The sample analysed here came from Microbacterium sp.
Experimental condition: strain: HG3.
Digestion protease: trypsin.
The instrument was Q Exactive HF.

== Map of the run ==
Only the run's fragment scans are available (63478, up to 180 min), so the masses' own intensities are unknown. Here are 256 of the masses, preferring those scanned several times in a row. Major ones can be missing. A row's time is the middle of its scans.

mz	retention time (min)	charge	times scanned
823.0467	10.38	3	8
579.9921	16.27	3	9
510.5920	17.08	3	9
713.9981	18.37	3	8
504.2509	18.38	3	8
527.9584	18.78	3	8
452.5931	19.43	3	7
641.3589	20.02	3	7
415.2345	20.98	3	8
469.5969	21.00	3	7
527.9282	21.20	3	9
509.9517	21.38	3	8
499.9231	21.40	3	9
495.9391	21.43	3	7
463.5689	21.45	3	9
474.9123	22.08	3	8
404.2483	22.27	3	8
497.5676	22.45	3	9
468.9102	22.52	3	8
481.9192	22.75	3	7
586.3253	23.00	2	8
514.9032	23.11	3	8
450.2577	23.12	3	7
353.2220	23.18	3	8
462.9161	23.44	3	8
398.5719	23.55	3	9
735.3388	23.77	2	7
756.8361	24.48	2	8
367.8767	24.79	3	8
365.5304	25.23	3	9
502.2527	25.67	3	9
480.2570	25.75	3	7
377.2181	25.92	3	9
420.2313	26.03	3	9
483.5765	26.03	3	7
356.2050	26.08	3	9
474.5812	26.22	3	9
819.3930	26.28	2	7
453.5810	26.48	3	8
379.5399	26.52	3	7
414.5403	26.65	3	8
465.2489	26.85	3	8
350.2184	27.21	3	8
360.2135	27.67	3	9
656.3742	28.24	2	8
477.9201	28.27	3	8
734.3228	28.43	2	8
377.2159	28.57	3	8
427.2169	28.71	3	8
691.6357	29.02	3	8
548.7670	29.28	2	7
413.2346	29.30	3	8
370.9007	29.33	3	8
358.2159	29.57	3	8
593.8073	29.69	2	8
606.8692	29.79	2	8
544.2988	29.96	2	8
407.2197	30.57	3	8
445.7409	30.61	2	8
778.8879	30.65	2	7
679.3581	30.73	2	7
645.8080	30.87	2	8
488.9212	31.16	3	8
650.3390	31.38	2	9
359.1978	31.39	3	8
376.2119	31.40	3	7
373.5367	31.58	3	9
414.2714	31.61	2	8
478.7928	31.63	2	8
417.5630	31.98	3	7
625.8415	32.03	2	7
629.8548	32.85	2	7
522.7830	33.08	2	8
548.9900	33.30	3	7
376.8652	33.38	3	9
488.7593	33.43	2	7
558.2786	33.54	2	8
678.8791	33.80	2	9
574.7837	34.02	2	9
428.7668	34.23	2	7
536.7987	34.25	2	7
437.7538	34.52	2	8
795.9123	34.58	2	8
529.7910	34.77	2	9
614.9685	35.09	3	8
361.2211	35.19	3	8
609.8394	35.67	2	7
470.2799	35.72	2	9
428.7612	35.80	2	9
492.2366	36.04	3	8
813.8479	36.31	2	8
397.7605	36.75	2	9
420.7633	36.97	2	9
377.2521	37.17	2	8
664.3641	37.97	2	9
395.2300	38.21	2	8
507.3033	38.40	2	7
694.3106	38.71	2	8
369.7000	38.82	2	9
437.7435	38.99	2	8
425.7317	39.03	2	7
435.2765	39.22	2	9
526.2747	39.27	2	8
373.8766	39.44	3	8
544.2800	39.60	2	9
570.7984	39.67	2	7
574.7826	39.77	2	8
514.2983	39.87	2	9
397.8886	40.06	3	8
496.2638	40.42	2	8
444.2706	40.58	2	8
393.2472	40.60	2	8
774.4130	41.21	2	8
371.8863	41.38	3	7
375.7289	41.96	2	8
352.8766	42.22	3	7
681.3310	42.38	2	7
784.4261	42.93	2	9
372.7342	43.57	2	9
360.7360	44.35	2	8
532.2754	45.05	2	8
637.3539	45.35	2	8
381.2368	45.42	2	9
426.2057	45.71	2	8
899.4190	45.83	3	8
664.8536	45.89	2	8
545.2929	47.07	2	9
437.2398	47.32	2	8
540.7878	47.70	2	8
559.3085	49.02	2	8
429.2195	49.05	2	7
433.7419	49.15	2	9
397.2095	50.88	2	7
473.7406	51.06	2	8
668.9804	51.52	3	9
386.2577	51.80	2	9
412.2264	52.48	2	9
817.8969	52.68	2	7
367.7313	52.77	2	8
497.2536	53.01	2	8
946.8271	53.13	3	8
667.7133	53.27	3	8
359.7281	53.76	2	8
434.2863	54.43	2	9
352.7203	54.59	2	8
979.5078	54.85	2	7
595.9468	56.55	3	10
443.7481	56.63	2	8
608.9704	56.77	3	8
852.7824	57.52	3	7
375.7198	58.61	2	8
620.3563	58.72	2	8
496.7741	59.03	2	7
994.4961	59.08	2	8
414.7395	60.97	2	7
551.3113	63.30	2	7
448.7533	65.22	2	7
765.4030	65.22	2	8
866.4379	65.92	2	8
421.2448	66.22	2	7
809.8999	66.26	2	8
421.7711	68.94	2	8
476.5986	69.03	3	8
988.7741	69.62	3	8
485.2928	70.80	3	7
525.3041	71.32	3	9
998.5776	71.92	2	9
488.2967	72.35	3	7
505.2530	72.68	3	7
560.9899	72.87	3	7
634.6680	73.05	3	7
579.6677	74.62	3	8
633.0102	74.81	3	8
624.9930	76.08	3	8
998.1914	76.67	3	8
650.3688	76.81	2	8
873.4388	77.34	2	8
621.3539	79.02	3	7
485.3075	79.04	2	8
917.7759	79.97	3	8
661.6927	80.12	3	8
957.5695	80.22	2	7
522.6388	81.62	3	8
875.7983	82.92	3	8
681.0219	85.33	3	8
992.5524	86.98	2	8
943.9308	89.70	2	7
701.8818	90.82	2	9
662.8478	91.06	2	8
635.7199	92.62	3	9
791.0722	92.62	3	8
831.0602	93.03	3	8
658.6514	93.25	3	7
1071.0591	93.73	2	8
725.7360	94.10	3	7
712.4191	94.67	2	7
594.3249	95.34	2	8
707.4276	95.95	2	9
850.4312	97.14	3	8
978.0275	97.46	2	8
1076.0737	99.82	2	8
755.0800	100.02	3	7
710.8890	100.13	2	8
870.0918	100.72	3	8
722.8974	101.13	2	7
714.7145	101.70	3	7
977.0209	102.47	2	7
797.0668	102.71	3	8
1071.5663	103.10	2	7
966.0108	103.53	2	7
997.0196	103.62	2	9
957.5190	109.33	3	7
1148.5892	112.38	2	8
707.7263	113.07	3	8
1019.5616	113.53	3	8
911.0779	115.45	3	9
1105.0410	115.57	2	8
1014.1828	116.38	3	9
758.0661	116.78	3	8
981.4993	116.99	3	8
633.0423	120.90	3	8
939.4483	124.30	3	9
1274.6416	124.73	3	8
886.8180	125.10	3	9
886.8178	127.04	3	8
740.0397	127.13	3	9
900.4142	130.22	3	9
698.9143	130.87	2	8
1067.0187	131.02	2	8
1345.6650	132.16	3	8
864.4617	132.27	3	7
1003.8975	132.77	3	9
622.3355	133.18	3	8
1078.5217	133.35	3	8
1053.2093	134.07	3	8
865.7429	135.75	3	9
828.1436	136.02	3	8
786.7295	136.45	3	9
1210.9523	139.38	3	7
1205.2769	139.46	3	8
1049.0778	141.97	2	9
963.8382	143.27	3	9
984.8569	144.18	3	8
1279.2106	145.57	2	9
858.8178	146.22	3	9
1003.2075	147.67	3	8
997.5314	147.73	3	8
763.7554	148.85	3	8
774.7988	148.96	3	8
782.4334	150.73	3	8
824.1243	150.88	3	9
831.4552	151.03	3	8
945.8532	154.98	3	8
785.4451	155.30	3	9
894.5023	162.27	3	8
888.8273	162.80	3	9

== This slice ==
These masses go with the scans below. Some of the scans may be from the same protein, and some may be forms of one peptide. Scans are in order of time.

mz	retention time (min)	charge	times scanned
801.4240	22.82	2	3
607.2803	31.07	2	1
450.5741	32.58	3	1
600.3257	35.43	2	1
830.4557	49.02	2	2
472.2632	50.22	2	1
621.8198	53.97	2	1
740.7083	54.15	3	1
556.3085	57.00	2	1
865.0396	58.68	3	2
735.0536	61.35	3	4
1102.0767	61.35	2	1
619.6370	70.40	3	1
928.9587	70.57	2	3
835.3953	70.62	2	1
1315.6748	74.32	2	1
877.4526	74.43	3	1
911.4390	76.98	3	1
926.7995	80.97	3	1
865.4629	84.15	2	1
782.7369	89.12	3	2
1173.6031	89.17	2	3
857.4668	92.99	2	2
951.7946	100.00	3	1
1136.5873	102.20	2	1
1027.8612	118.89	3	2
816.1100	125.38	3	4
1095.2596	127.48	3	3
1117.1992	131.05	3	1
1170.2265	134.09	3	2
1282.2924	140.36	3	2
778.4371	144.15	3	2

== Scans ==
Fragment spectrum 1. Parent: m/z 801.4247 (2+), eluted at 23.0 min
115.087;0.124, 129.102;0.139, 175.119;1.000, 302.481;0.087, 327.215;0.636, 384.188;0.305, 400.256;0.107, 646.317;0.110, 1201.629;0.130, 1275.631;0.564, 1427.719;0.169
Peak annotations: [(175.119, "y1"), (327.215, "b3"), (384.188, "y3-NH3"), (646.317, "y6"), (1201.629, "b11"), (1275.631, "y11"), (1427.719, "b13")]
Call: IGRPQQLYTGSPER - 90%

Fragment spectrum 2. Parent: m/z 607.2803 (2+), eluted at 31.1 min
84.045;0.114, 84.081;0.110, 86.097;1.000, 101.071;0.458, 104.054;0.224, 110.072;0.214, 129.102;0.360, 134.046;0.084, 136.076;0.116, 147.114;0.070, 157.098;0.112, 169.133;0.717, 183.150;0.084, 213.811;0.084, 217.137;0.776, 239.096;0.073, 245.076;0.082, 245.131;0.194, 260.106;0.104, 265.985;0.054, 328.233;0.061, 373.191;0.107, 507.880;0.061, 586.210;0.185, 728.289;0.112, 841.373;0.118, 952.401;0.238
Peak annotations: [(84.045, "imm E-H2O"), (86.097, "imm L/I"), (101.071, "imm Q"), (104.054, "imm M"), (110.072, "imm H"), (134.046, "y1"), (217.137, "a2"), (245.076, "y2-H2O"), (245.131, "b2"), (260.106, "internal MQ"), (373.191, "b3"), (586.210, "y5"), (728.289, "y7"), (841.373, "y8"), (952.401, "y9-NH3")]
Call: IMQLAAHGEED - 99%
Protein: Sugar ABC transporter ATP-binding protein (NMQ05_16050, A0ACD4B5C2, Microbacterium maritypicum)

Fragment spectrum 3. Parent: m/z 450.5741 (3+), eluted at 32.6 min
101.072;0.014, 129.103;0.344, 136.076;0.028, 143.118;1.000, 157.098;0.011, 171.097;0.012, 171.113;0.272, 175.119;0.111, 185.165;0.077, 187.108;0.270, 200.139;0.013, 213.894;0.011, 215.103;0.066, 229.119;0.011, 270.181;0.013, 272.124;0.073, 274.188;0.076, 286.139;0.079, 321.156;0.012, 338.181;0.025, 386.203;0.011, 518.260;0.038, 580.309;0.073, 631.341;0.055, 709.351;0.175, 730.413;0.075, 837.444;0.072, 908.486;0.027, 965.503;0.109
Peak annotations: [(129.103, "internal VG-CO"), (136.076, "imm Y"), (143.118, "a2"), (157.098, "internal VG"), (171.113, "b2"), (175.119, "y1"), (187.108, "internal DV-CO"), (200.139, "internal AK"), (215.103, "internal DV"), (229.119, "internal ID"), (272.124, "internal DVG"), (286.139, "b3"), (321.156, "y2-NH3"), (338.181, "y2"), (386.203, "internal GAKE"), (580.309, "y4"), (709.351, "y5"), (837.444, "y6"), (908.486, "y7"), (965.503, "y8")]
Call: GIDVGAKEEIYR - 99%
Protein: Sugar ABC transporter ATP-binding protein (NMQ05_16050, A0ACD4B5C2, Microbacterium maritypicum)

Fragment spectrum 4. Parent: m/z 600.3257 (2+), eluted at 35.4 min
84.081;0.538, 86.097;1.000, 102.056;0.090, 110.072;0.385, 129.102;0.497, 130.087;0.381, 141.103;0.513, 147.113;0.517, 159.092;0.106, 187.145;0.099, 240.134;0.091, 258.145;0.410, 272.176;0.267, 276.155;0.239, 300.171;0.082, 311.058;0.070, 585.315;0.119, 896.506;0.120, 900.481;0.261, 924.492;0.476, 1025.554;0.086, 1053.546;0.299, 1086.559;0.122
Peak annotations: [(84.081, "imm K-NH3"), (86.097, "imm L/I"), (102.056, "imm E"), (129.102, "y1-H2O"), (130.087, "y1-NH3"), (147.113, "y1"), (159.092, "imm W"), (258.145, "y2-H2O"), (272.176, "a2"), (276.155, "y2"), (300.171, "b2"), (585.315, "b4"), (896.506, "a7"), (900.481, "y7"), (924.492, "b7"), (1053.546, "b8"), (1086.559, "y8")]
Call: LWERLPEEK - 99%
Protein: FHA domain-containing protein (MLI01_16200, A0A4Y4B4H0, Microbacterium maritypicum)

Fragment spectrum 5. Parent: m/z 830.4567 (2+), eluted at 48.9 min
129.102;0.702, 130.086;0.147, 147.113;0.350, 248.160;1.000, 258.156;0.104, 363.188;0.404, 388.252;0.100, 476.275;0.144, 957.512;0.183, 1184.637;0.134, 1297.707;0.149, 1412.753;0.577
Peak annotations: [(129.102, "y1-H2O"), (130.086, "y1-NH3"), (147.113, "y1"), (248.160, "y2"), (258.156, "b2"), (363.188, "y3"), (476.275, "y4"), (957.512, "b9"), (1184.637, "b11"), (1297.707, "b12"), (1412.753, "b13")]
Call: TRISSGNLQNLIDTK - 90%

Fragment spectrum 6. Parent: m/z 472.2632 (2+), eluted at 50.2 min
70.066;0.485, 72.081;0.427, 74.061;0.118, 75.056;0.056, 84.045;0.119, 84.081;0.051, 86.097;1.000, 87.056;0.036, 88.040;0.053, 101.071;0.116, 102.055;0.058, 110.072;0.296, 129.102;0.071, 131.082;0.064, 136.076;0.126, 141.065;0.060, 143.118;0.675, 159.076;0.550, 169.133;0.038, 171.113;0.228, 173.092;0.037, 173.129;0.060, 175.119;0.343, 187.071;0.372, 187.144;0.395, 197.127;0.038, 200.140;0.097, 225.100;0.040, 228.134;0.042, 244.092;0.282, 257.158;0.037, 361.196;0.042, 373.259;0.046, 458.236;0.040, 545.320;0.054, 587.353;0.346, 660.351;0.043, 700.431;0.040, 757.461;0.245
Peak annotations: [(72.081, "imm V"), (86.097, "imm L/I"), (88.040, "a1"), (143.118, "internal GL-CO"), (159.076, "a2"), (171.113, "internal GL"), (175.119, "y1"), (187.071, "b2"), (244.092, "b3"), (257.158, "y2-NH3"), (373.259, "y3"), (587.353, "y5"), (700.431, "y6"), (757.461, "y7")]
Call: DAGLDVVVR - 99%

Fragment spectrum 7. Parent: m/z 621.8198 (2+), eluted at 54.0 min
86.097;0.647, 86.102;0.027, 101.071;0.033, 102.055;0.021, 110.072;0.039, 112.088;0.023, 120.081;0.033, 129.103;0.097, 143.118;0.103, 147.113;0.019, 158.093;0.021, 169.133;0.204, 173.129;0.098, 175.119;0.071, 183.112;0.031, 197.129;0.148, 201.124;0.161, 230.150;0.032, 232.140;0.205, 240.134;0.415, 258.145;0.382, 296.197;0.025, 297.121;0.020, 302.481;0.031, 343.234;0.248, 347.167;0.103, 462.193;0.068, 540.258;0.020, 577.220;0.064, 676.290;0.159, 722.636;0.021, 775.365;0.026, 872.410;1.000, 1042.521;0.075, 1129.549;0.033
Peak annotations: [(86.097, "imm L/I"), (112.088, "imm R-NH3"), (158.093, "y1-NH3"), (169.133, "internal PV-CO"), (173.129, "a2"), (175.119, "y1"), (183.112, "b2-H2O"), (197.129, "internal PV"), (201.124, "b2"), (230.150, "a3"), (232.140, "y2"), (240.134, "b3-H2O"), (258.145, "b3"), (296.197, "internal PVV"), (347.167, "y3"), (462.193, "y4"), (577.220, "y5"), (676.290, "y6"), (775.365, "y7"), (872.410, "y8"), (1042.521, "y10"), (1129.549, "y11")]
Call: ISGLPVVDDDGR - 99%

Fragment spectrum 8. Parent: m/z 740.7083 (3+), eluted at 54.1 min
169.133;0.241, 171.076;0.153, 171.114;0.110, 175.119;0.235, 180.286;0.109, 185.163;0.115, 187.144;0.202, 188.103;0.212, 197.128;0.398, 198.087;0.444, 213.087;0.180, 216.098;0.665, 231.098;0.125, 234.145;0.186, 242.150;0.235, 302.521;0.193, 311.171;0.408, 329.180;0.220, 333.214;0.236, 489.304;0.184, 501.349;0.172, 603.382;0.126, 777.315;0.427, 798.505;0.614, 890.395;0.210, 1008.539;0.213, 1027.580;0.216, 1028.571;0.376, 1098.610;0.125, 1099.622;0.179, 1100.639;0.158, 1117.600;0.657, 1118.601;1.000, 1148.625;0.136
Peak annotations: [(234.145, "y2"), (333.214, "y3"), (489.304, "y5"), (777.315, "b6"), (798.505, "y8"), (890.395, "b7"), (1027.580, "y11"), (1098.610, "y12"), (1099.622, "y12 isotope")]
Call: M[Oxidation]RNEETLTEAGGDPVLGVVSK selected as M+2 - 90%

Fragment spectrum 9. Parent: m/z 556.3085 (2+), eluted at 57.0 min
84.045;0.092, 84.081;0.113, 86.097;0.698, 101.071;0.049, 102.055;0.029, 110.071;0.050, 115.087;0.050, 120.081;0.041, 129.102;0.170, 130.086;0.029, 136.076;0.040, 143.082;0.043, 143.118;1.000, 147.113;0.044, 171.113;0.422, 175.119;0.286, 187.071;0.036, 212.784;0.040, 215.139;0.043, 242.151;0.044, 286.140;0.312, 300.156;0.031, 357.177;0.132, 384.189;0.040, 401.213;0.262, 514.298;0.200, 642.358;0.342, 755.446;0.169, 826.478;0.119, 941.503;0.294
Peak annotations: [(84.045, "imm E-H2O"), (86.097, "imm L/I"), (101.071, "imm Q"), (102.055, "imm E"), (143.118, "a2"), (171.113, "b2"), (175.119, "y1"), (187.071, "internal DA"), (242.151, "internal LQ"), (286.140, "b3"), (300.156, "internal IDA"), (357.177, "b4"), (384.189, "y3-NH3"), (401.213, "y3"), (514.298, "y4"), (642.358, "y5"), (755.446, "y6"), (826.478, "y7"), (941.503, "y8")]
Call: GIDALQIPER - 95%
Protein: Glycerophosphodiester phosphodiesterase (RSA3_05085, A0A147F9W9, Microbacterium testaceum)

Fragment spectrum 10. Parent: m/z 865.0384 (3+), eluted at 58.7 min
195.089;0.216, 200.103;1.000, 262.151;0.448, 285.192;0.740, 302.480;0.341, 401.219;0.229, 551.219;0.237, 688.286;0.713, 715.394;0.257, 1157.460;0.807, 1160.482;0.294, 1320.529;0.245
Peak annotations: [(200.103, "b3"), (262.151, "y2"), (551.219, "y4"), (688.286, "y5"), (1157.460, "y10"), (1160.482, "b11"), (1320.529, "y11")]
Call: AAGIDFFDHADIYGGSMHHC[Carbamidomethyl]ESR - 90%

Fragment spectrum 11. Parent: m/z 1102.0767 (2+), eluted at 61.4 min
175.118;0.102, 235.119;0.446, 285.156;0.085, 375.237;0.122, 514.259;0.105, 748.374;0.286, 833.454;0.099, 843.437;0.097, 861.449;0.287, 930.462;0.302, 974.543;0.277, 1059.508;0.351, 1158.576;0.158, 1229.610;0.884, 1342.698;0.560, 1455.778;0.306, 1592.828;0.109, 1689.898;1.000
Peak annotations: [(175.118, "y1"), (235.119, "internal PH"), (375.237, "y3"), (514.259, "b6"), (748.374, "b8"), (843.437, "y7"), (861.449, "b9"), (930.462, "y8"), (974.543, "b10"), (1059.508, "y9"), (1158.576, "y10"), (1229.610, "y11"), (1342.698, "y12"), (1455.778, "y13"), (1592.828, "y14"), (1689.898, "y15")]
Call: ASGANLPHLIAVESPQQDISR - 99%
Protein: FHA domain-containing protein (MLI01_16200, A0A4Y4B4H0, Microbacterium maritypicum)

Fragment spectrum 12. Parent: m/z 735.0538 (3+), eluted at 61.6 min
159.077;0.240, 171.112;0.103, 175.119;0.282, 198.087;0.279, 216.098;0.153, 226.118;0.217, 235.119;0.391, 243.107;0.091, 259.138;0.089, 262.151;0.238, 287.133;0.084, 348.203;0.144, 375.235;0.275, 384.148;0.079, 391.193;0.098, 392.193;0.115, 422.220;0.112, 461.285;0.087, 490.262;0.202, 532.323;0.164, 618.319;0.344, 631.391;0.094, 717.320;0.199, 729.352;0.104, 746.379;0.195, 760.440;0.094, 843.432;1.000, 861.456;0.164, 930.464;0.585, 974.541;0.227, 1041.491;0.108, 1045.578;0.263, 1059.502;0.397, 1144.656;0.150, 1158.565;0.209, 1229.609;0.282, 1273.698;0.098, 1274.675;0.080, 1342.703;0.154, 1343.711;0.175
Same neutral mass as scan 11, at another charge and at about the same time. Shared peaks include scan 11's y1, y3, y7, y8, y9, y10, y11 and y12.
Peak annotations: [(159.077, "b2"), (171.112, "internal AV"), (175.119, "y1"), (198.087, "b3-H2O"), (216.098, "b3"), (226.118, "internal PQ"), (235.119, "internal PH"), (243.107, "internal GAN"), (259.138, "a4"), (262.151, "y2"), (287.133, "b4"), (348.203, "internal LPH"), (375.235, "y3"), (384.148, "b5-NH3"), (422.220, "y7++"), (461.285, "internal LPHL"), (490.262, "y4"), (532.323, "internal PHLIA"), (618.319, "y5"), (631.391, "internal PHLIAV"), (729.352, "y6-NH3"), (746.379, "y6"), (843.432, "y7"), (861.456, "b9"), (930.464, "y8"), (974.541, "b10"), (1041.491, "y9-H2O"), (1045.578, "b11"), (1059.502, "y9"), (1144.656, "b12"), (1158.565, "y10"), (1229.609, "y11"), (1273.698, "b13"), (1342.703, "y12"), (1343.711, "y12 isotope")]
Call: ASGANLPHLIAVESPQQDISR - 99%
Protein: FHA domain-containing protein (MLI01_16200, A0A4Y4B4H0, Microbacterium maritypicum)

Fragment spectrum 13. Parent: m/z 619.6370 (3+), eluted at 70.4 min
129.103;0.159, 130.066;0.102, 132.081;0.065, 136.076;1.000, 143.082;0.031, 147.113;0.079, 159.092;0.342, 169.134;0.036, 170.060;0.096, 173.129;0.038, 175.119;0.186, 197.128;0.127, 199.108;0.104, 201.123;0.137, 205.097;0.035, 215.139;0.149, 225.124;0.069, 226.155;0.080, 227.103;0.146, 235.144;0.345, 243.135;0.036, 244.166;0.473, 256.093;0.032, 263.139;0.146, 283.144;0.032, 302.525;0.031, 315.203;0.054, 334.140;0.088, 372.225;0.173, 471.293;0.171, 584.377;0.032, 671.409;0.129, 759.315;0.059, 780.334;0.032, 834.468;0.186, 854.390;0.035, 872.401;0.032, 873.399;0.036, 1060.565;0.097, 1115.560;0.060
Peak annotations: [(129.103, "y1-H2O"), (136.076, "imm Y"), (147.113, "y1"), (173.129, "internal SI-CO"), (199.108, "internal PE-CO"), (201.123, "internal SI"), (205.097, "internal FG"), (226.155, "y2-H2O"), (227.103, "internal PE"), (235.144, "a2"), (244.166, "y2"), (263.139, "b2"), (315.203, "y3"), (334.140, "internal FGE"), (372.225, "y4"), (471.293, "y5"), (584.377, "y6"), (671.409, "y7"), (834.468, "y8"), (1060.565, "y10")]
Call: VYFGENSPEYSIVGAPK - 90%

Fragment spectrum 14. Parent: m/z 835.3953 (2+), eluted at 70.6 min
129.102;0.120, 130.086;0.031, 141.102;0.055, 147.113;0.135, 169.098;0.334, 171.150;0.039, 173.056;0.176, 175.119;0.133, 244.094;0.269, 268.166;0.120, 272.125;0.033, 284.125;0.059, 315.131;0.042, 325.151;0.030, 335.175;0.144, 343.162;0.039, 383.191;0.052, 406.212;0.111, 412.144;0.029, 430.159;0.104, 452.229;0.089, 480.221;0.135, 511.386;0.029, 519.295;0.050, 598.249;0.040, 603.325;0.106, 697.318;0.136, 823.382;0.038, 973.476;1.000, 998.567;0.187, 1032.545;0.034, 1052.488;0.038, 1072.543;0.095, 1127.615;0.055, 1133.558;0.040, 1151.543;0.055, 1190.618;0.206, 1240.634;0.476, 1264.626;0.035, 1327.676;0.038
Peak annotations: [(141.102, "internal PA-CO"), (169.098, "internal PA"), (173.056, "b2"), (175.119, "y1"), (244.094, "b3"), (268.166, "internal PAV"), (284.125, "internal ADP"), (315.131, "b4"), (383.191, "internal DPAV"), (412.144, "b5-H2O"), (430.159, "b5"), (598.249, "b7"), (603.325, "y4"), (697.318, "b8"), (973.476, "y8"), (1072.543, "y9"), (1240.634, "y11")]
Call: DGAADPAVPTGDEWIR - 99%

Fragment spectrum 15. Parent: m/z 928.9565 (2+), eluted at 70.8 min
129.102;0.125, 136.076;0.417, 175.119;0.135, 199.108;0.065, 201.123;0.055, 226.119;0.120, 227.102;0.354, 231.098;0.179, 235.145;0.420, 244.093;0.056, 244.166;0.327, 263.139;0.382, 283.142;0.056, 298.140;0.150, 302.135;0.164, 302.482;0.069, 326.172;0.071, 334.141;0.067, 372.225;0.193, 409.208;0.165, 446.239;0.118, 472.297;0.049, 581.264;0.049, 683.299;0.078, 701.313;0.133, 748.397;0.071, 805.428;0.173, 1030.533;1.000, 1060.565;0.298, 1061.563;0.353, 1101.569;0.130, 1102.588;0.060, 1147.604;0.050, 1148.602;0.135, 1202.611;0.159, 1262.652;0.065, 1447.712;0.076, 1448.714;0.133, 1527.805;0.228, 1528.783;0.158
Same neutral mass as scan 13, at another charge and at about the same time. The peaks in common include that scan's b2, y2, y4 and y10.
Peak annotations: [(129.102, "y1-H2O"), (136.076, "imm Y"), (226.119, "internal GAP"), (235.145, "a2"), (244.166, "y2"), (263.139, "b2"), (334.141, "internal FGE"), (372.225, "y4"), (1060.565, "y10"), (1061.563, "y10 isotope"), (1147.604, "y11"), (1447.712, "y14"), (1448.714, "y14 isotope")]
Call: VYFGENSPEYSIVGAPK - 90%

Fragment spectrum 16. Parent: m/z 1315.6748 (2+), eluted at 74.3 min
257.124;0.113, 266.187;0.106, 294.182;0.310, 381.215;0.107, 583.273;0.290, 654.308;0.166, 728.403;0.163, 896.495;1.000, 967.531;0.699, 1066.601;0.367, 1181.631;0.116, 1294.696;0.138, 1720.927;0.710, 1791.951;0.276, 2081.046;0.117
Peak annotations: [(257.124, "b2"), (294.182, "internal PPV"), (381.215, "internal PPVS"), (583.273, "internal PPVSSD"), (728.403, "y8"), (896.495, "y10"), (967.531, "y11"), (1066.601, "y12"), (1181.631, "y13"), (1720.927, "y18"), (1791.951, "y19"), (2081.046, "y22")]
Call: QQPPVSSDAPTEVLDVAPAPAAASVGR - 90%
Protein: FHA domain-containing protein (MLI01_16200, A0A4Y4B4H0, Microbacterium maritypicum)

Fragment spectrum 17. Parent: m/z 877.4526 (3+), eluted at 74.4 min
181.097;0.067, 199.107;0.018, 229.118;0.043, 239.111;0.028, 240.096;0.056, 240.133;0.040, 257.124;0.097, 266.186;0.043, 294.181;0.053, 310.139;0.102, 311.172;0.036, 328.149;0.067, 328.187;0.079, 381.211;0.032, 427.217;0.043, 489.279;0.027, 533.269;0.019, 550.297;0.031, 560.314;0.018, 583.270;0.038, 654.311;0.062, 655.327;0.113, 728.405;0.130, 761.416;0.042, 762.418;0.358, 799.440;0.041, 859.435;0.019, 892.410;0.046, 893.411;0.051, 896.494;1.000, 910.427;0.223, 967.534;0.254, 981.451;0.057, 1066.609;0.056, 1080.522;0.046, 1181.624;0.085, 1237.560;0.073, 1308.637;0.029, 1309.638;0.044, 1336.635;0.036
Same neutral mass as scan 16, at another charge and at about the same time. Recurring here: that scan's b2, y8, y10, y11, y12 and y13.
Peak annotations: [(181.097, "internal PT-H2O"), (199.107, "internal PT"), (229.118, "internal EV"), (239.111, "b2-H2O"), (240.096, "b2-NH3"), (240.133, "internal APA"), (257.124, "b2"), (294.181, "internal PPV"), (310.139, "internal PTE-H2O"), (311.172, "internal APAA"), (328.149, "internal PTE"), (328.187, "internal VLD"), (381.211, "internal PPVS"), (427.217, "internal PTEV"), (489.279, "y5"), (533.269, "b5-NH3"), (550.297, "b5"), (560.314, "y6"), (583.270, "internal PPVSSD"), (655.327, "internal PTEVLD"), (728.405, "y8"), (799.440, "y9"), (892.410, "b9-H2O"), (893.411, "b9-H2O isotope"), (896.494, "y10"), (910.427, "b9"), (967.534, "y11"), (1066.609, "y12"), (1181.624, "y13"), (1237.560, "b12"), (1308.637, "a13"), (1309.638, "a13 isotope"), (1336.635, "b13")]
Call: QQPPVSSDAPTEVLDVAPAPAAASVGR - 99%
Protein: FHA domain-containing protein (MLI01_16200, A0A4Y4B4H0, Microbacterium maritypicum)

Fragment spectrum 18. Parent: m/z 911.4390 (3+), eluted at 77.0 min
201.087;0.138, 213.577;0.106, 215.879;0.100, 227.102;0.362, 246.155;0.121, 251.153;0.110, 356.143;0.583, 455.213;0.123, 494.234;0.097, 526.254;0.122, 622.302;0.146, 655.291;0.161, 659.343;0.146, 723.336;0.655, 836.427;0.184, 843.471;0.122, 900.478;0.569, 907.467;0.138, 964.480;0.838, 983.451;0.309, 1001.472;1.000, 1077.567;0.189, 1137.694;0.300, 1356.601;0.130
Peak annotations: [(201.087, "internal AE"), (227.102, "internal PE"), (251.153, "b2"), (356.143, "internal PEE"), (455.213, "internal PEEV"), (494.234, "y4"), (622.302, "y5"), (655.291, "internal PEEVAE"), (659.343, "y6-CH4SO"), (723.336, "y6"), (836.427, "y7"), (907.467, "y8"), (964.480, "y9"), (983.451, "b9-H2O"), (1001.472, "b9"), (1077.567, "y10"), (1356.601, "b12")]
Call: HIATYDQATPEEVAEIGALTQTAM[Oxidation]R - 90%

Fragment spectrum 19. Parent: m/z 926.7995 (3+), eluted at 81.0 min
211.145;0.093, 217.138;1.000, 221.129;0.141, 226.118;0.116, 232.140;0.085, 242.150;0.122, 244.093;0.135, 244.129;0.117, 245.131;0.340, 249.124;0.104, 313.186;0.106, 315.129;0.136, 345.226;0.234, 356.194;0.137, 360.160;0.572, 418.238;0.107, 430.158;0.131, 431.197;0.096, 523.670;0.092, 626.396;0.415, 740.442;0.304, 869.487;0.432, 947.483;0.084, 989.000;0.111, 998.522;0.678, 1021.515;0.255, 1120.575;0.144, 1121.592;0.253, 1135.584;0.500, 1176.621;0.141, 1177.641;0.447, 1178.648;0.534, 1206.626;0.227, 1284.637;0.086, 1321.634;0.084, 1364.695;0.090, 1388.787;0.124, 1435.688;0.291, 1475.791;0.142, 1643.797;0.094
Peak annotations: [(211.145, "internal PL"), (217.138, "a2"), (242.150, "internal ALG"), (244.093, "internal EN"), (244.129, "internal DK"), (245.131, "b2"), (315.129, "internal DAGA"), (345.226, "y3"), (360.160, "b3"), (431.197, "b4"), (626.396, "y6"), (740.442, "y7"), (869.487, "y8"), (989.000, "y18++"), (998.522, "y9"), (1135.584, "y10"), (1206.626, "y11"), (1321.634, "y12"), (1435.688, "y13"), (1643.797, "b16")]
Call: MLDAGADKPLAFLNDAHEENPALGLR - 99%
Protein: Phosphoenolpyruvate-protein phosphotransferase (ptsP, A0AAD3X1U0, Microbacterium maritypicum)

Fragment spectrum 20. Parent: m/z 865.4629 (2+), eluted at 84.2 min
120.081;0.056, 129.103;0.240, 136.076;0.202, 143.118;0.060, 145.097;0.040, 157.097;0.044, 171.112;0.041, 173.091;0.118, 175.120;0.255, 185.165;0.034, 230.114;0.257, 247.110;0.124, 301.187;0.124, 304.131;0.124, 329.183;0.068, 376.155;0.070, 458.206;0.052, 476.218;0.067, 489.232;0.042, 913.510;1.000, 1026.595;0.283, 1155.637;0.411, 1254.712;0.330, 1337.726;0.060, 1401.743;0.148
Peak annotations: [(129.103, "internal GV-CO"), (145.097, "a2"), (157.097, "internal GV"), (173.091, "b2"), (175.120, "y1"), (230.114, "b3"), (247.110, "internal VM[Oxidation]"), (301.187, "a4"), (304.131, "internal GVM[Oxidation]"), (329.183, "b4"), (376.155, "internal M[Oxidation]VE"), (458.206, "b5-H2O"), (476.218, "b5"), (913.510, "y9"), (1026.595, "y10"), (1155.637, "y11"), (1254.712, "y12"), (1401.743, "y13")]
Call: TAGVM[Oxidation]VEIPASALLADR - 99%
Protein: Phosphoenolpyruvate-protein phosphotransferase (ptsP, A0AAD3X1U0, Microbacterium maritypicum)

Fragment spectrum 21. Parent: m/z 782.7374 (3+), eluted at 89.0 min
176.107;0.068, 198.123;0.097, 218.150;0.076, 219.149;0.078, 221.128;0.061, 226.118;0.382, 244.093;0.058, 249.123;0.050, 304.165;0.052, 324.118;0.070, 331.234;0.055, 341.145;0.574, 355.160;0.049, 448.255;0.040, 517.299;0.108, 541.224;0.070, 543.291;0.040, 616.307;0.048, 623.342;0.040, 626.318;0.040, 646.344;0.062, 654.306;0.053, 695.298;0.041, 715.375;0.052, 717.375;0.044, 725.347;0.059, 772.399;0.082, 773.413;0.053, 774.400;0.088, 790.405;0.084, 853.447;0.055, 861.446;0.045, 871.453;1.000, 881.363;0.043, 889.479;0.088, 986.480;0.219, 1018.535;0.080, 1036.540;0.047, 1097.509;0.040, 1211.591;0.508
Peak annotations: [(198.123, "internal PQ-CO"), (218.150, "y2"), (221.128, "a2"), (226.118, "internal PQ"), (244.093, "internal QD"), (249.123, "b2"), (304.165, "internal GVF"), (331.234, "y3"), (341.145, "internal PQD"), (355.160, "internal PGAE"), (517.299, "y5"), (541.224, "internal PGAEGE"), (616.307, "b7-H2O"), (646.344, "y6"), (715.375, "b8-H2O"), (717.375, "y7"), (772.399, "b9-H2O"), (774.400, "y8"), (790.405, "b9"), (853.447, "y9-H2O"), (871.453, "y9"), (889.479, "b10"), (986.480, "y10"), (1018.535, "b11-H2O"), (1036.540, "b11"), (1097.509, "y11-NH3"), (1211.591, "y12")]
Call: FTGGIGTVGVFVPQDPGAEGELAK - 99%

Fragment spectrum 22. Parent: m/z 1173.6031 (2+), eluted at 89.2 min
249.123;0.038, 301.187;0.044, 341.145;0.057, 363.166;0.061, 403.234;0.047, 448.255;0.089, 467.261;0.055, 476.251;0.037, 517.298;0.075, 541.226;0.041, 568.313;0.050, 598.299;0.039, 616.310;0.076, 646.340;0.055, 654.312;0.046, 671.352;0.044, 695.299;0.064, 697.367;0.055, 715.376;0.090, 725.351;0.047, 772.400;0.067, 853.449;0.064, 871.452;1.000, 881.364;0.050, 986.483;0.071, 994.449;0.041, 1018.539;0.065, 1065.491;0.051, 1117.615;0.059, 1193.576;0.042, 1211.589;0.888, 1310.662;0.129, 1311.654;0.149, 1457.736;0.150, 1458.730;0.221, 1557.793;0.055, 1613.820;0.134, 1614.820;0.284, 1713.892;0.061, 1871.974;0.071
Same neutral mass as scan 21, at another charge and at about the same time. Shared peaks include scan 21's b2, y5, y6, y9, y10 and y12.
Peak annotations: [(249.123, "b2"), (341.145, "internal PQD"), (363.166, "b4"), (403.234, "internal VGVF"), (448.255, "a5"), (476.251, "b5"), (517.298, "y5"), (541.226, "internal PGAEGE"), (616.310, "b7-H2O"), (646.340, "y6"), (715.376, "b8-H2O"), (772.400, "b9-H2O"), (853.449, "y9-H2O"), (871.452, "y9"), (986.483, "y10"), (1018.539, "b11-H2O"), (1117.615, "b12-H2O"), (1193.576, "y12-H2O"), (1211.589, "y12"), (1310.662, "y13"), (1457.736, "y14"), (1458.730, "b15-NH3"), (1613.820, "y16")]
Call: FTGGIGTVGVFVPQDPGAEGELAK - 90%

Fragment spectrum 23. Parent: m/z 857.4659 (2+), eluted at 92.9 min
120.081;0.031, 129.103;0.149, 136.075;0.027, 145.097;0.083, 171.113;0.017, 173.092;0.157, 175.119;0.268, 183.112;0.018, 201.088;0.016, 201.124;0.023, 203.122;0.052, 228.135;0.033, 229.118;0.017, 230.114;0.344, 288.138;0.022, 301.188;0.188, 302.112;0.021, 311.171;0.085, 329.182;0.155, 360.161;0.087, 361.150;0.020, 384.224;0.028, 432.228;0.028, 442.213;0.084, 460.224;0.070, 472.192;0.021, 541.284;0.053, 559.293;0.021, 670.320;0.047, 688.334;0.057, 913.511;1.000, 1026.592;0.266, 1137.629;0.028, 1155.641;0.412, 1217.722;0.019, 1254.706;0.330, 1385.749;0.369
Relative to scan 20, the neutral mass is about 15.99 Da lighter. Shared peaks include scan 20's b2, b3, b4, y1, y9, y10, y11 and y12. Shifted by that mass: scan 20's b5 to 460.224, y13 to 1385.749.
Peak annotations: [(145.097, "a2"), (173.092, "b2"), (175.119, "y1"), (201.124, "internal VE-CO"), (228.135, "internal AGV"), (229.118, "internal VE"), (230.114, "b3"), (288.138, "internal GVM"), (301.188, "a4"), (311.171, "b4-H2O"), (329.182, "b4"), (360.161, "internal MVE"), (432.228, "a5"), (442.213, "b5-H2O"), (460.224, "b5"), (541.284, "b6-H2O"), (559.293, "b6"), (670.320, "b7-H2O"), (688.334, "b7"), (913.511, "y9"), (1026.592, "y10"), (1137.629, "y11-H2O"), (1155.641, "y11"), (1254.706, "y12"), (1385.749, "y13")]
Call: TAGVMVEIPASALLADR - 99%
Protein: Phosphoenolpyruvate-protein phosphotransferase (ptsP, A0AAD3X1U0, Microbacterium maritypicum)

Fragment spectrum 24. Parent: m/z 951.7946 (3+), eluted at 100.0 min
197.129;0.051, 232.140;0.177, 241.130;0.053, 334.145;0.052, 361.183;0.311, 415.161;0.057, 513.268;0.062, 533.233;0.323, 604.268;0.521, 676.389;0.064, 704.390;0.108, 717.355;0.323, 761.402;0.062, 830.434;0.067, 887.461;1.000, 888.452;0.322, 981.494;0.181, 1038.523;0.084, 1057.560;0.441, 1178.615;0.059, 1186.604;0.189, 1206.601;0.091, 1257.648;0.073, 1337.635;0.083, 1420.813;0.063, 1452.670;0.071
Peak annotations: [(232.140, "y2"), (241.130, "b2-NH3"), (361.183, "y3"), (533.233, "y5"), (604.268, "y6"), (676.389, "a5"), (704.390, "b5"), (717.355, "y7"), (761.402, "b6"), (830.434, "y8"), (887.461, "y9"), (981.494, "b8"), (1038.523, "b9"), (1057.560, "y11"), (1178.615, "a11"), (1186.604, "y12"), (1206.601, "b11"), (1257.648, "y13"), (1337.635, "b12"), (1452.670, "b13")]
Call: TRFWLGGYGPAMDGSAEGIGLLAGDEGR - 99%

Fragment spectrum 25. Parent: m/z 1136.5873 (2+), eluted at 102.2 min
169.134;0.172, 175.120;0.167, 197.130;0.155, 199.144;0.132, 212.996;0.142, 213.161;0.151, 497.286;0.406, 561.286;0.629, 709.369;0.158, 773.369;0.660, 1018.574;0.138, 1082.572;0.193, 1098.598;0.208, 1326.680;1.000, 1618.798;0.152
Peak annotations: [(169.134, "internal VP-CO"), (175.120, "y1"), (197.130, "internal VP"), (199.144, "internal VV"), (213.161, "b2"), (497.286, "y5-CH4SO"), (561.286, "y5"), (709.369, "y7-CH4SO"), (773.369, "y7"), (1018.574, "y10-CH4SO"), (1082.572, "y10")]
Call: LVVALDFDGTASPLVPDPM[Oxidation]AAR selected as M+1 - 60%

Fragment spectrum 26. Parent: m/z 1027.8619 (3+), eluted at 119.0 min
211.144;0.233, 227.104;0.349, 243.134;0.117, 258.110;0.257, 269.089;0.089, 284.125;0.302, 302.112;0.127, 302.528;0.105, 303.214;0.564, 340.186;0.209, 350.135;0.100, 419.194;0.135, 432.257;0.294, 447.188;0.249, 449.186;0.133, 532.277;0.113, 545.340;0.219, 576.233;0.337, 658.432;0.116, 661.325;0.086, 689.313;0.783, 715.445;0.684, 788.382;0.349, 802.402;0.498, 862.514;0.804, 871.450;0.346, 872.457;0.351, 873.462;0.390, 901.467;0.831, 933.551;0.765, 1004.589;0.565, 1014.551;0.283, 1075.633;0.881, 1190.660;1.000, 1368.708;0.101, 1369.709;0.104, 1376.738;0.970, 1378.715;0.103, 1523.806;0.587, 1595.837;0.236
Peak annotations: [(211.144, "b2"), (227.104, "internal PE"), (243.134, "internal EI"), (258.110, "internal DAA"), (284.125, "internal PEG"), (302.112, "internal WD"), (303.214, "y2"), (340.186, "b3"), (350.135, "internal EGY"), (432.257, "y3"), (447.188, "internal PEGY"), (545.340, "y4"), (576.233, "internal PEGYE"), (689.313, "b6"), (715.445, "y6"), (802.402, "b7"), (862.514, "y7"), (901.467, "b8"), (933.551, "y8"), (1004.589, "y9"), (1014.551, "b9"), (1075.633, "y10"), (1190.660, "y11"), (1376.738, "y12"), (1523.806, "y13")]
Call: LPEGYEIVLGNGGSTAFWDAAAFGLIEKR - 99%

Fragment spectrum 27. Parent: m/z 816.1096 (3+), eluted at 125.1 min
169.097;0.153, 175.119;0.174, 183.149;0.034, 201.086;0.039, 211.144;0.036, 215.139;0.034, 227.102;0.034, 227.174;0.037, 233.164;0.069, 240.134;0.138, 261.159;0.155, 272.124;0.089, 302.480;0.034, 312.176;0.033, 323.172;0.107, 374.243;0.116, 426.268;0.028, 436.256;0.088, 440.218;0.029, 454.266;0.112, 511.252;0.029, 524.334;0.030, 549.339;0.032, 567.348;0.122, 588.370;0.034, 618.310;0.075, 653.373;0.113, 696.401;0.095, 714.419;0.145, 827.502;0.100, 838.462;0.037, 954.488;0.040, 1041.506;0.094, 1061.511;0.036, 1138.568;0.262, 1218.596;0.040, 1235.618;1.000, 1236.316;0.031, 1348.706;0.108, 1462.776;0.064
Peak annotations: [(169.097, "internal PA"), (175.119, "y1"), (183.149, "internal LP-CO"), (201.086, "internal AE"), (211.144, "internal LP"), (215.139, "internal TL"), (227.102, "internal EP"), (227.174, "internal LI"), (233.164, "internal IF-CO"), (240.134, "internal PAA"), (261.159, "internal IF"), (272.124, "b3"), (312.176, "y2"), (374.243, "internal LIF"), (440.218, "b5"), (454.266, "internal PAATL"), (511.252, "b6"), (524.334, "y4"), (567.348, "internal PAATLI"), (618.310, "y10++"), (653.373, "y5"), (838.462, "b9"), (954.488, "y7"), (1041.506, "y8"), (1138.568, "y9"), (1218.596, "y10-NH3"), (1235.618, "y10"), (1348.706, "y11")]
Call: AAEPAATLIFLLPPSWDELVHR - 99%

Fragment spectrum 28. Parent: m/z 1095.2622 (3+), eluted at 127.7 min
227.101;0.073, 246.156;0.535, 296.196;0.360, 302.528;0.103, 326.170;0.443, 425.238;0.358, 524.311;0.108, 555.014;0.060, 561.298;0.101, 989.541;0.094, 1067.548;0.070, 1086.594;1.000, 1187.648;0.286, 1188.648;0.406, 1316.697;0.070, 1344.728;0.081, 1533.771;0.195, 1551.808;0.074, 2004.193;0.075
Peak annotations: [(246.156, "y2"), (296.196, "internal PVV"), (326.170, "b3"), (425.238, "b4"), (524.311, "b5"), (561.298, "y5"), (989.541, "y9"), (1086.594, "y10"), (1187.648, "y11"), (1188.648, "y11 isotope"), (1316.697, "y12")]
Call: DLPVVPVPSHVAAALTALDTETPPFAIVTDAR - 90%

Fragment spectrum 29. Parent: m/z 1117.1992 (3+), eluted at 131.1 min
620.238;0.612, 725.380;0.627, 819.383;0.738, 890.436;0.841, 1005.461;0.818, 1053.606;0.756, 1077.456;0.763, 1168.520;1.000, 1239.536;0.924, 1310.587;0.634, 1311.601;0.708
Peak annotations: [(620.238, "b7"), (819.383, "y8"), (890.436, "y9"), (1005.461, "y10"), (1077.456, "b11"), (1168.520, "y11"), (1239.536, "y12"), (1310.587, "y13"), (1311.601, "y13 isotope")]
Call: DGTM[Oxidation]AGAITQDPIGIGAQVVQAAYDAANGDSVEK - 60%

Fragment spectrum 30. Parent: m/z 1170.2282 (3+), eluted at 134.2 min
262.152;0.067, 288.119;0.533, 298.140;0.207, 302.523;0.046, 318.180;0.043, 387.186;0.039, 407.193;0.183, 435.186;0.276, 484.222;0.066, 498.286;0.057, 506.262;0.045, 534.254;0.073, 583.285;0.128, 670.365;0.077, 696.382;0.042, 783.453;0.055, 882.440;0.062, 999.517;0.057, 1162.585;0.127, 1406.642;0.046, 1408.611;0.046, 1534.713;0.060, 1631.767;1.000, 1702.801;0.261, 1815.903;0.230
Peak annotations: [(262.152, "y2"), (288.119, "b3"), (298.140, "internal PAE"), (318.180, "internal AFV"), (407.193, "a4"), (435.186, "b4"), (484.222, "internal PAEW"), (498.286, "y4"), (506.262, "a5"), (534.254, "b5"), (583.285, "internal PAEWV"), (670.365, "y6"), (783.453, "y7"), (999.517, "y9"), (1162.585, "y10"), (1406.642, "y12"), (1408.611, "b13"), (1534.713, "y14"), (1631.767, "y15"), (1702.801, "y16"), (1815.903, "y17")]
Call: TDAFVSDLFDPAEWVLAPGAEDYTDITAHVSR - 90%

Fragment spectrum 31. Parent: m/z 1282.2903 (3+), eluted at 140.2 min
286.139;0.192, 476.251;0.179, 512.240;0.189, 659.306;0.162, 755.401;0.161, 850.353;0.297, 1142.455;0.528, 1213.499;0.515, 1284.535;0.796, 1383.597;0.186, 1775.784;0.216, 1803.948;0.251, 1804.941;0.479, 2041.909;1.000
Peak annotations: [(286.139, "b3"), (476.251, "y4"), (659.306, "internal PAVEDF"), (850.353, "y8"), (1142.455, "y10"), (1213.499, "y11"), (1284.535, "y12"), (1383.597, "y13"), (1803.948, "b17"), (1804.941, "b17 isotope"), (2041.909, "y19")]
Call: AVDLYGAFVKDQVGQLVPAVEDFVAAYESGDDETAR - 60%

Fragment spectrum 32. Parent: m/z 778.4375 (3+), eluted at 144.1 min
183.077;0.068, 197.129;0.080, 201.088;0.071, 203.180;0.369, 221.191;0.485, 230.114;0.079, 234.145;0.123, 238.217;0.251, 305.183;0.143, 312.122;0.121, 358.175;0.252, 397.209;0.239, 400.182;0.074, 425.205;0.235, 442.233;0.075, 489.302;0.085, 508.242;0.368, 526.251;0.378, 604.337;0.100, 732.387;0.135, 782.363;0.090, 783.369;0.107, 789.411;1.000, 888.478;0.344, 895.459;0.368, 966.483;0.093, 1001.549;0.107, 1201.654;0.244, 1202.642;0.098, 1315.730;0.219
Peak annotations: none made
Call: unidentified

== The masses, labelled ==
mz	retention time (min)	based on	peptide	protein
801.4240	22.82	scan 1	IGRPQQLYTGSPER	-
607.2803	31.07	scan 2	IMQLAAHGEED	Sugar ABC transporter ATP-binding protein (A0ACD4B5C2)
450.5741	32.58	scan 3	GIDVGAKEEIYR	Sugar ABC transporter ATP-binding protein (A0ACD4B5C2)
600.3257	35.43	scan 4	LWERLPEEK	FHA domain-containing protein (A0A4Y4B4H0)
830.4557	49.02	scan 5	TRISSGNLQNLIDTK	-
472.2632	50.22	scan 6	DAGLDVVVR	-
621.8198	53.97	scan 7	ISGLPVVDDDGR	-
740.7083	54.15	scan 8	M[Oxidation]RNEETLTEAGGDPVLGVVSK selected as M+2	-
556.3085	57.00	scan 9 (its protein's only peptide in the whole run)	GIDALQIPER	Glycerophosphodiester phosphodiesterase (A0A147F9W9) (rests on one peptide)
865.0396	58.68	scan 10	AAGIDFFDHADIYGGSMHHC[Carbamidomethyl]ESR	-
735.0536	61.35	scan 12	ASGANLPHLIAVESPQQDISR	FHA domain-containing protein (A0A4Y4B4H0)
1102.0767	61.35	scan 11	ASGANLPHLIAVESPQQDISR	FHA domain-containing protein (A0A4Y4B4H0)
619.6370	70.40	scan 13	VYFGENSPEYSIVGAPK	-
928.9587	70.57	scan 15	VYFGENSPEYSIVGAPK	-
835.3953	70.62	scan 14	DGAADPAVPTGDEWIR	-
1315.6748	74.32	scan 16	QQPPVSSDAPTEVLDVAPAPAAASVGR	FHA domain-containing protein (A0A4Y4B4H0)
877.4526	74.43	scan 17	QQPPVSSDAPTEVLDVAPAPAAASVGR	FHA domain-containing protein (A0A4Y4B4H0)
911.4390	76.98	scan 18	HIATYDQATPEEVAEIGALTQTAM[Oxidation]R	-
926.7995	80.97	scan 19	MLDAGADKPLAFLNDAHEENPALGLR	ptsP
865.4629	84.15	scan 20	TAGVM[Oxidation]VEIPASALLADR	ptsP
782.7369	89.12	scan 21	FTGGIGTVGVFVPQDPGAEGELAK	-
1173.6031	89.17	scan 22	FTGGIGTVGVFVPQDPGAEGELAK	-
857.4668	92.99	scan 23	TAGVMVEIPASALLADR	ptsP
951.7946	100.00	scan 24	TRFWLGGYGPAMDGSAEGIGLLAGDEGR	-
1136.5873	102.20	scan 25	LVVALDFDGTASPLVPDPM[Oxidation]AAR selected as M+1 (uncertain)	-
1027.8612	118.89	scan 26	LPEGYEIVLGNGGSTAFWDAAAFGLIEKR	-
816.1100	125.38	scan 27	AAEPAATLIFLLPPSWDELVHR	-
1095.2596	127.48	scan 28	DLPVVPVPSHVAAALTALDTETPPFAIVTDAR	-
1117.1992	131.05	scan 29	DGTM[Oxidation]AGAITQDPIGIGAQVVQAAYDAANGDSVEK (uncertain)	-
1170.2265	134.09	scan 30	TDAFVSDLFDPAEWVLAPGAEDYTDITAHVSR	-
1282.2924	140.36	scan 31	AVDLYGAFVKDQVGQLVPAVEDFVAAYESGDDETAR (uncertain)	-
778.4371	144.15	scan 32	unknown	-

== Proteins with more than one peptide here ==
- Scans 2 and 3: 2 peptides of Sugar ABC transporter ATP-binding protein (NMQ05_16050, A0ACD4B5C2, Microbacterium maritypicum). These scans cover residues 428-439 and 490-500 of its 500 residues.
- Scans 4, 11, 12, 16 and 17: 3 peptides of FHA domain-containing protein (MLI01_16200, A0A4Y4B4H0, Microbacterium maritypicum). These scans cover residues 34-42, 274-300 and 326-346 of its 409 residues.
- Scans 19, 20 and 23: 2 peptides of Phosphoenolpyruvate-protein phosphotransferase (ptsP, A0AAD3X1U0, Microbacterium maritypicum). These scans cover residues 323-348 and 405-421 of its 561 residues.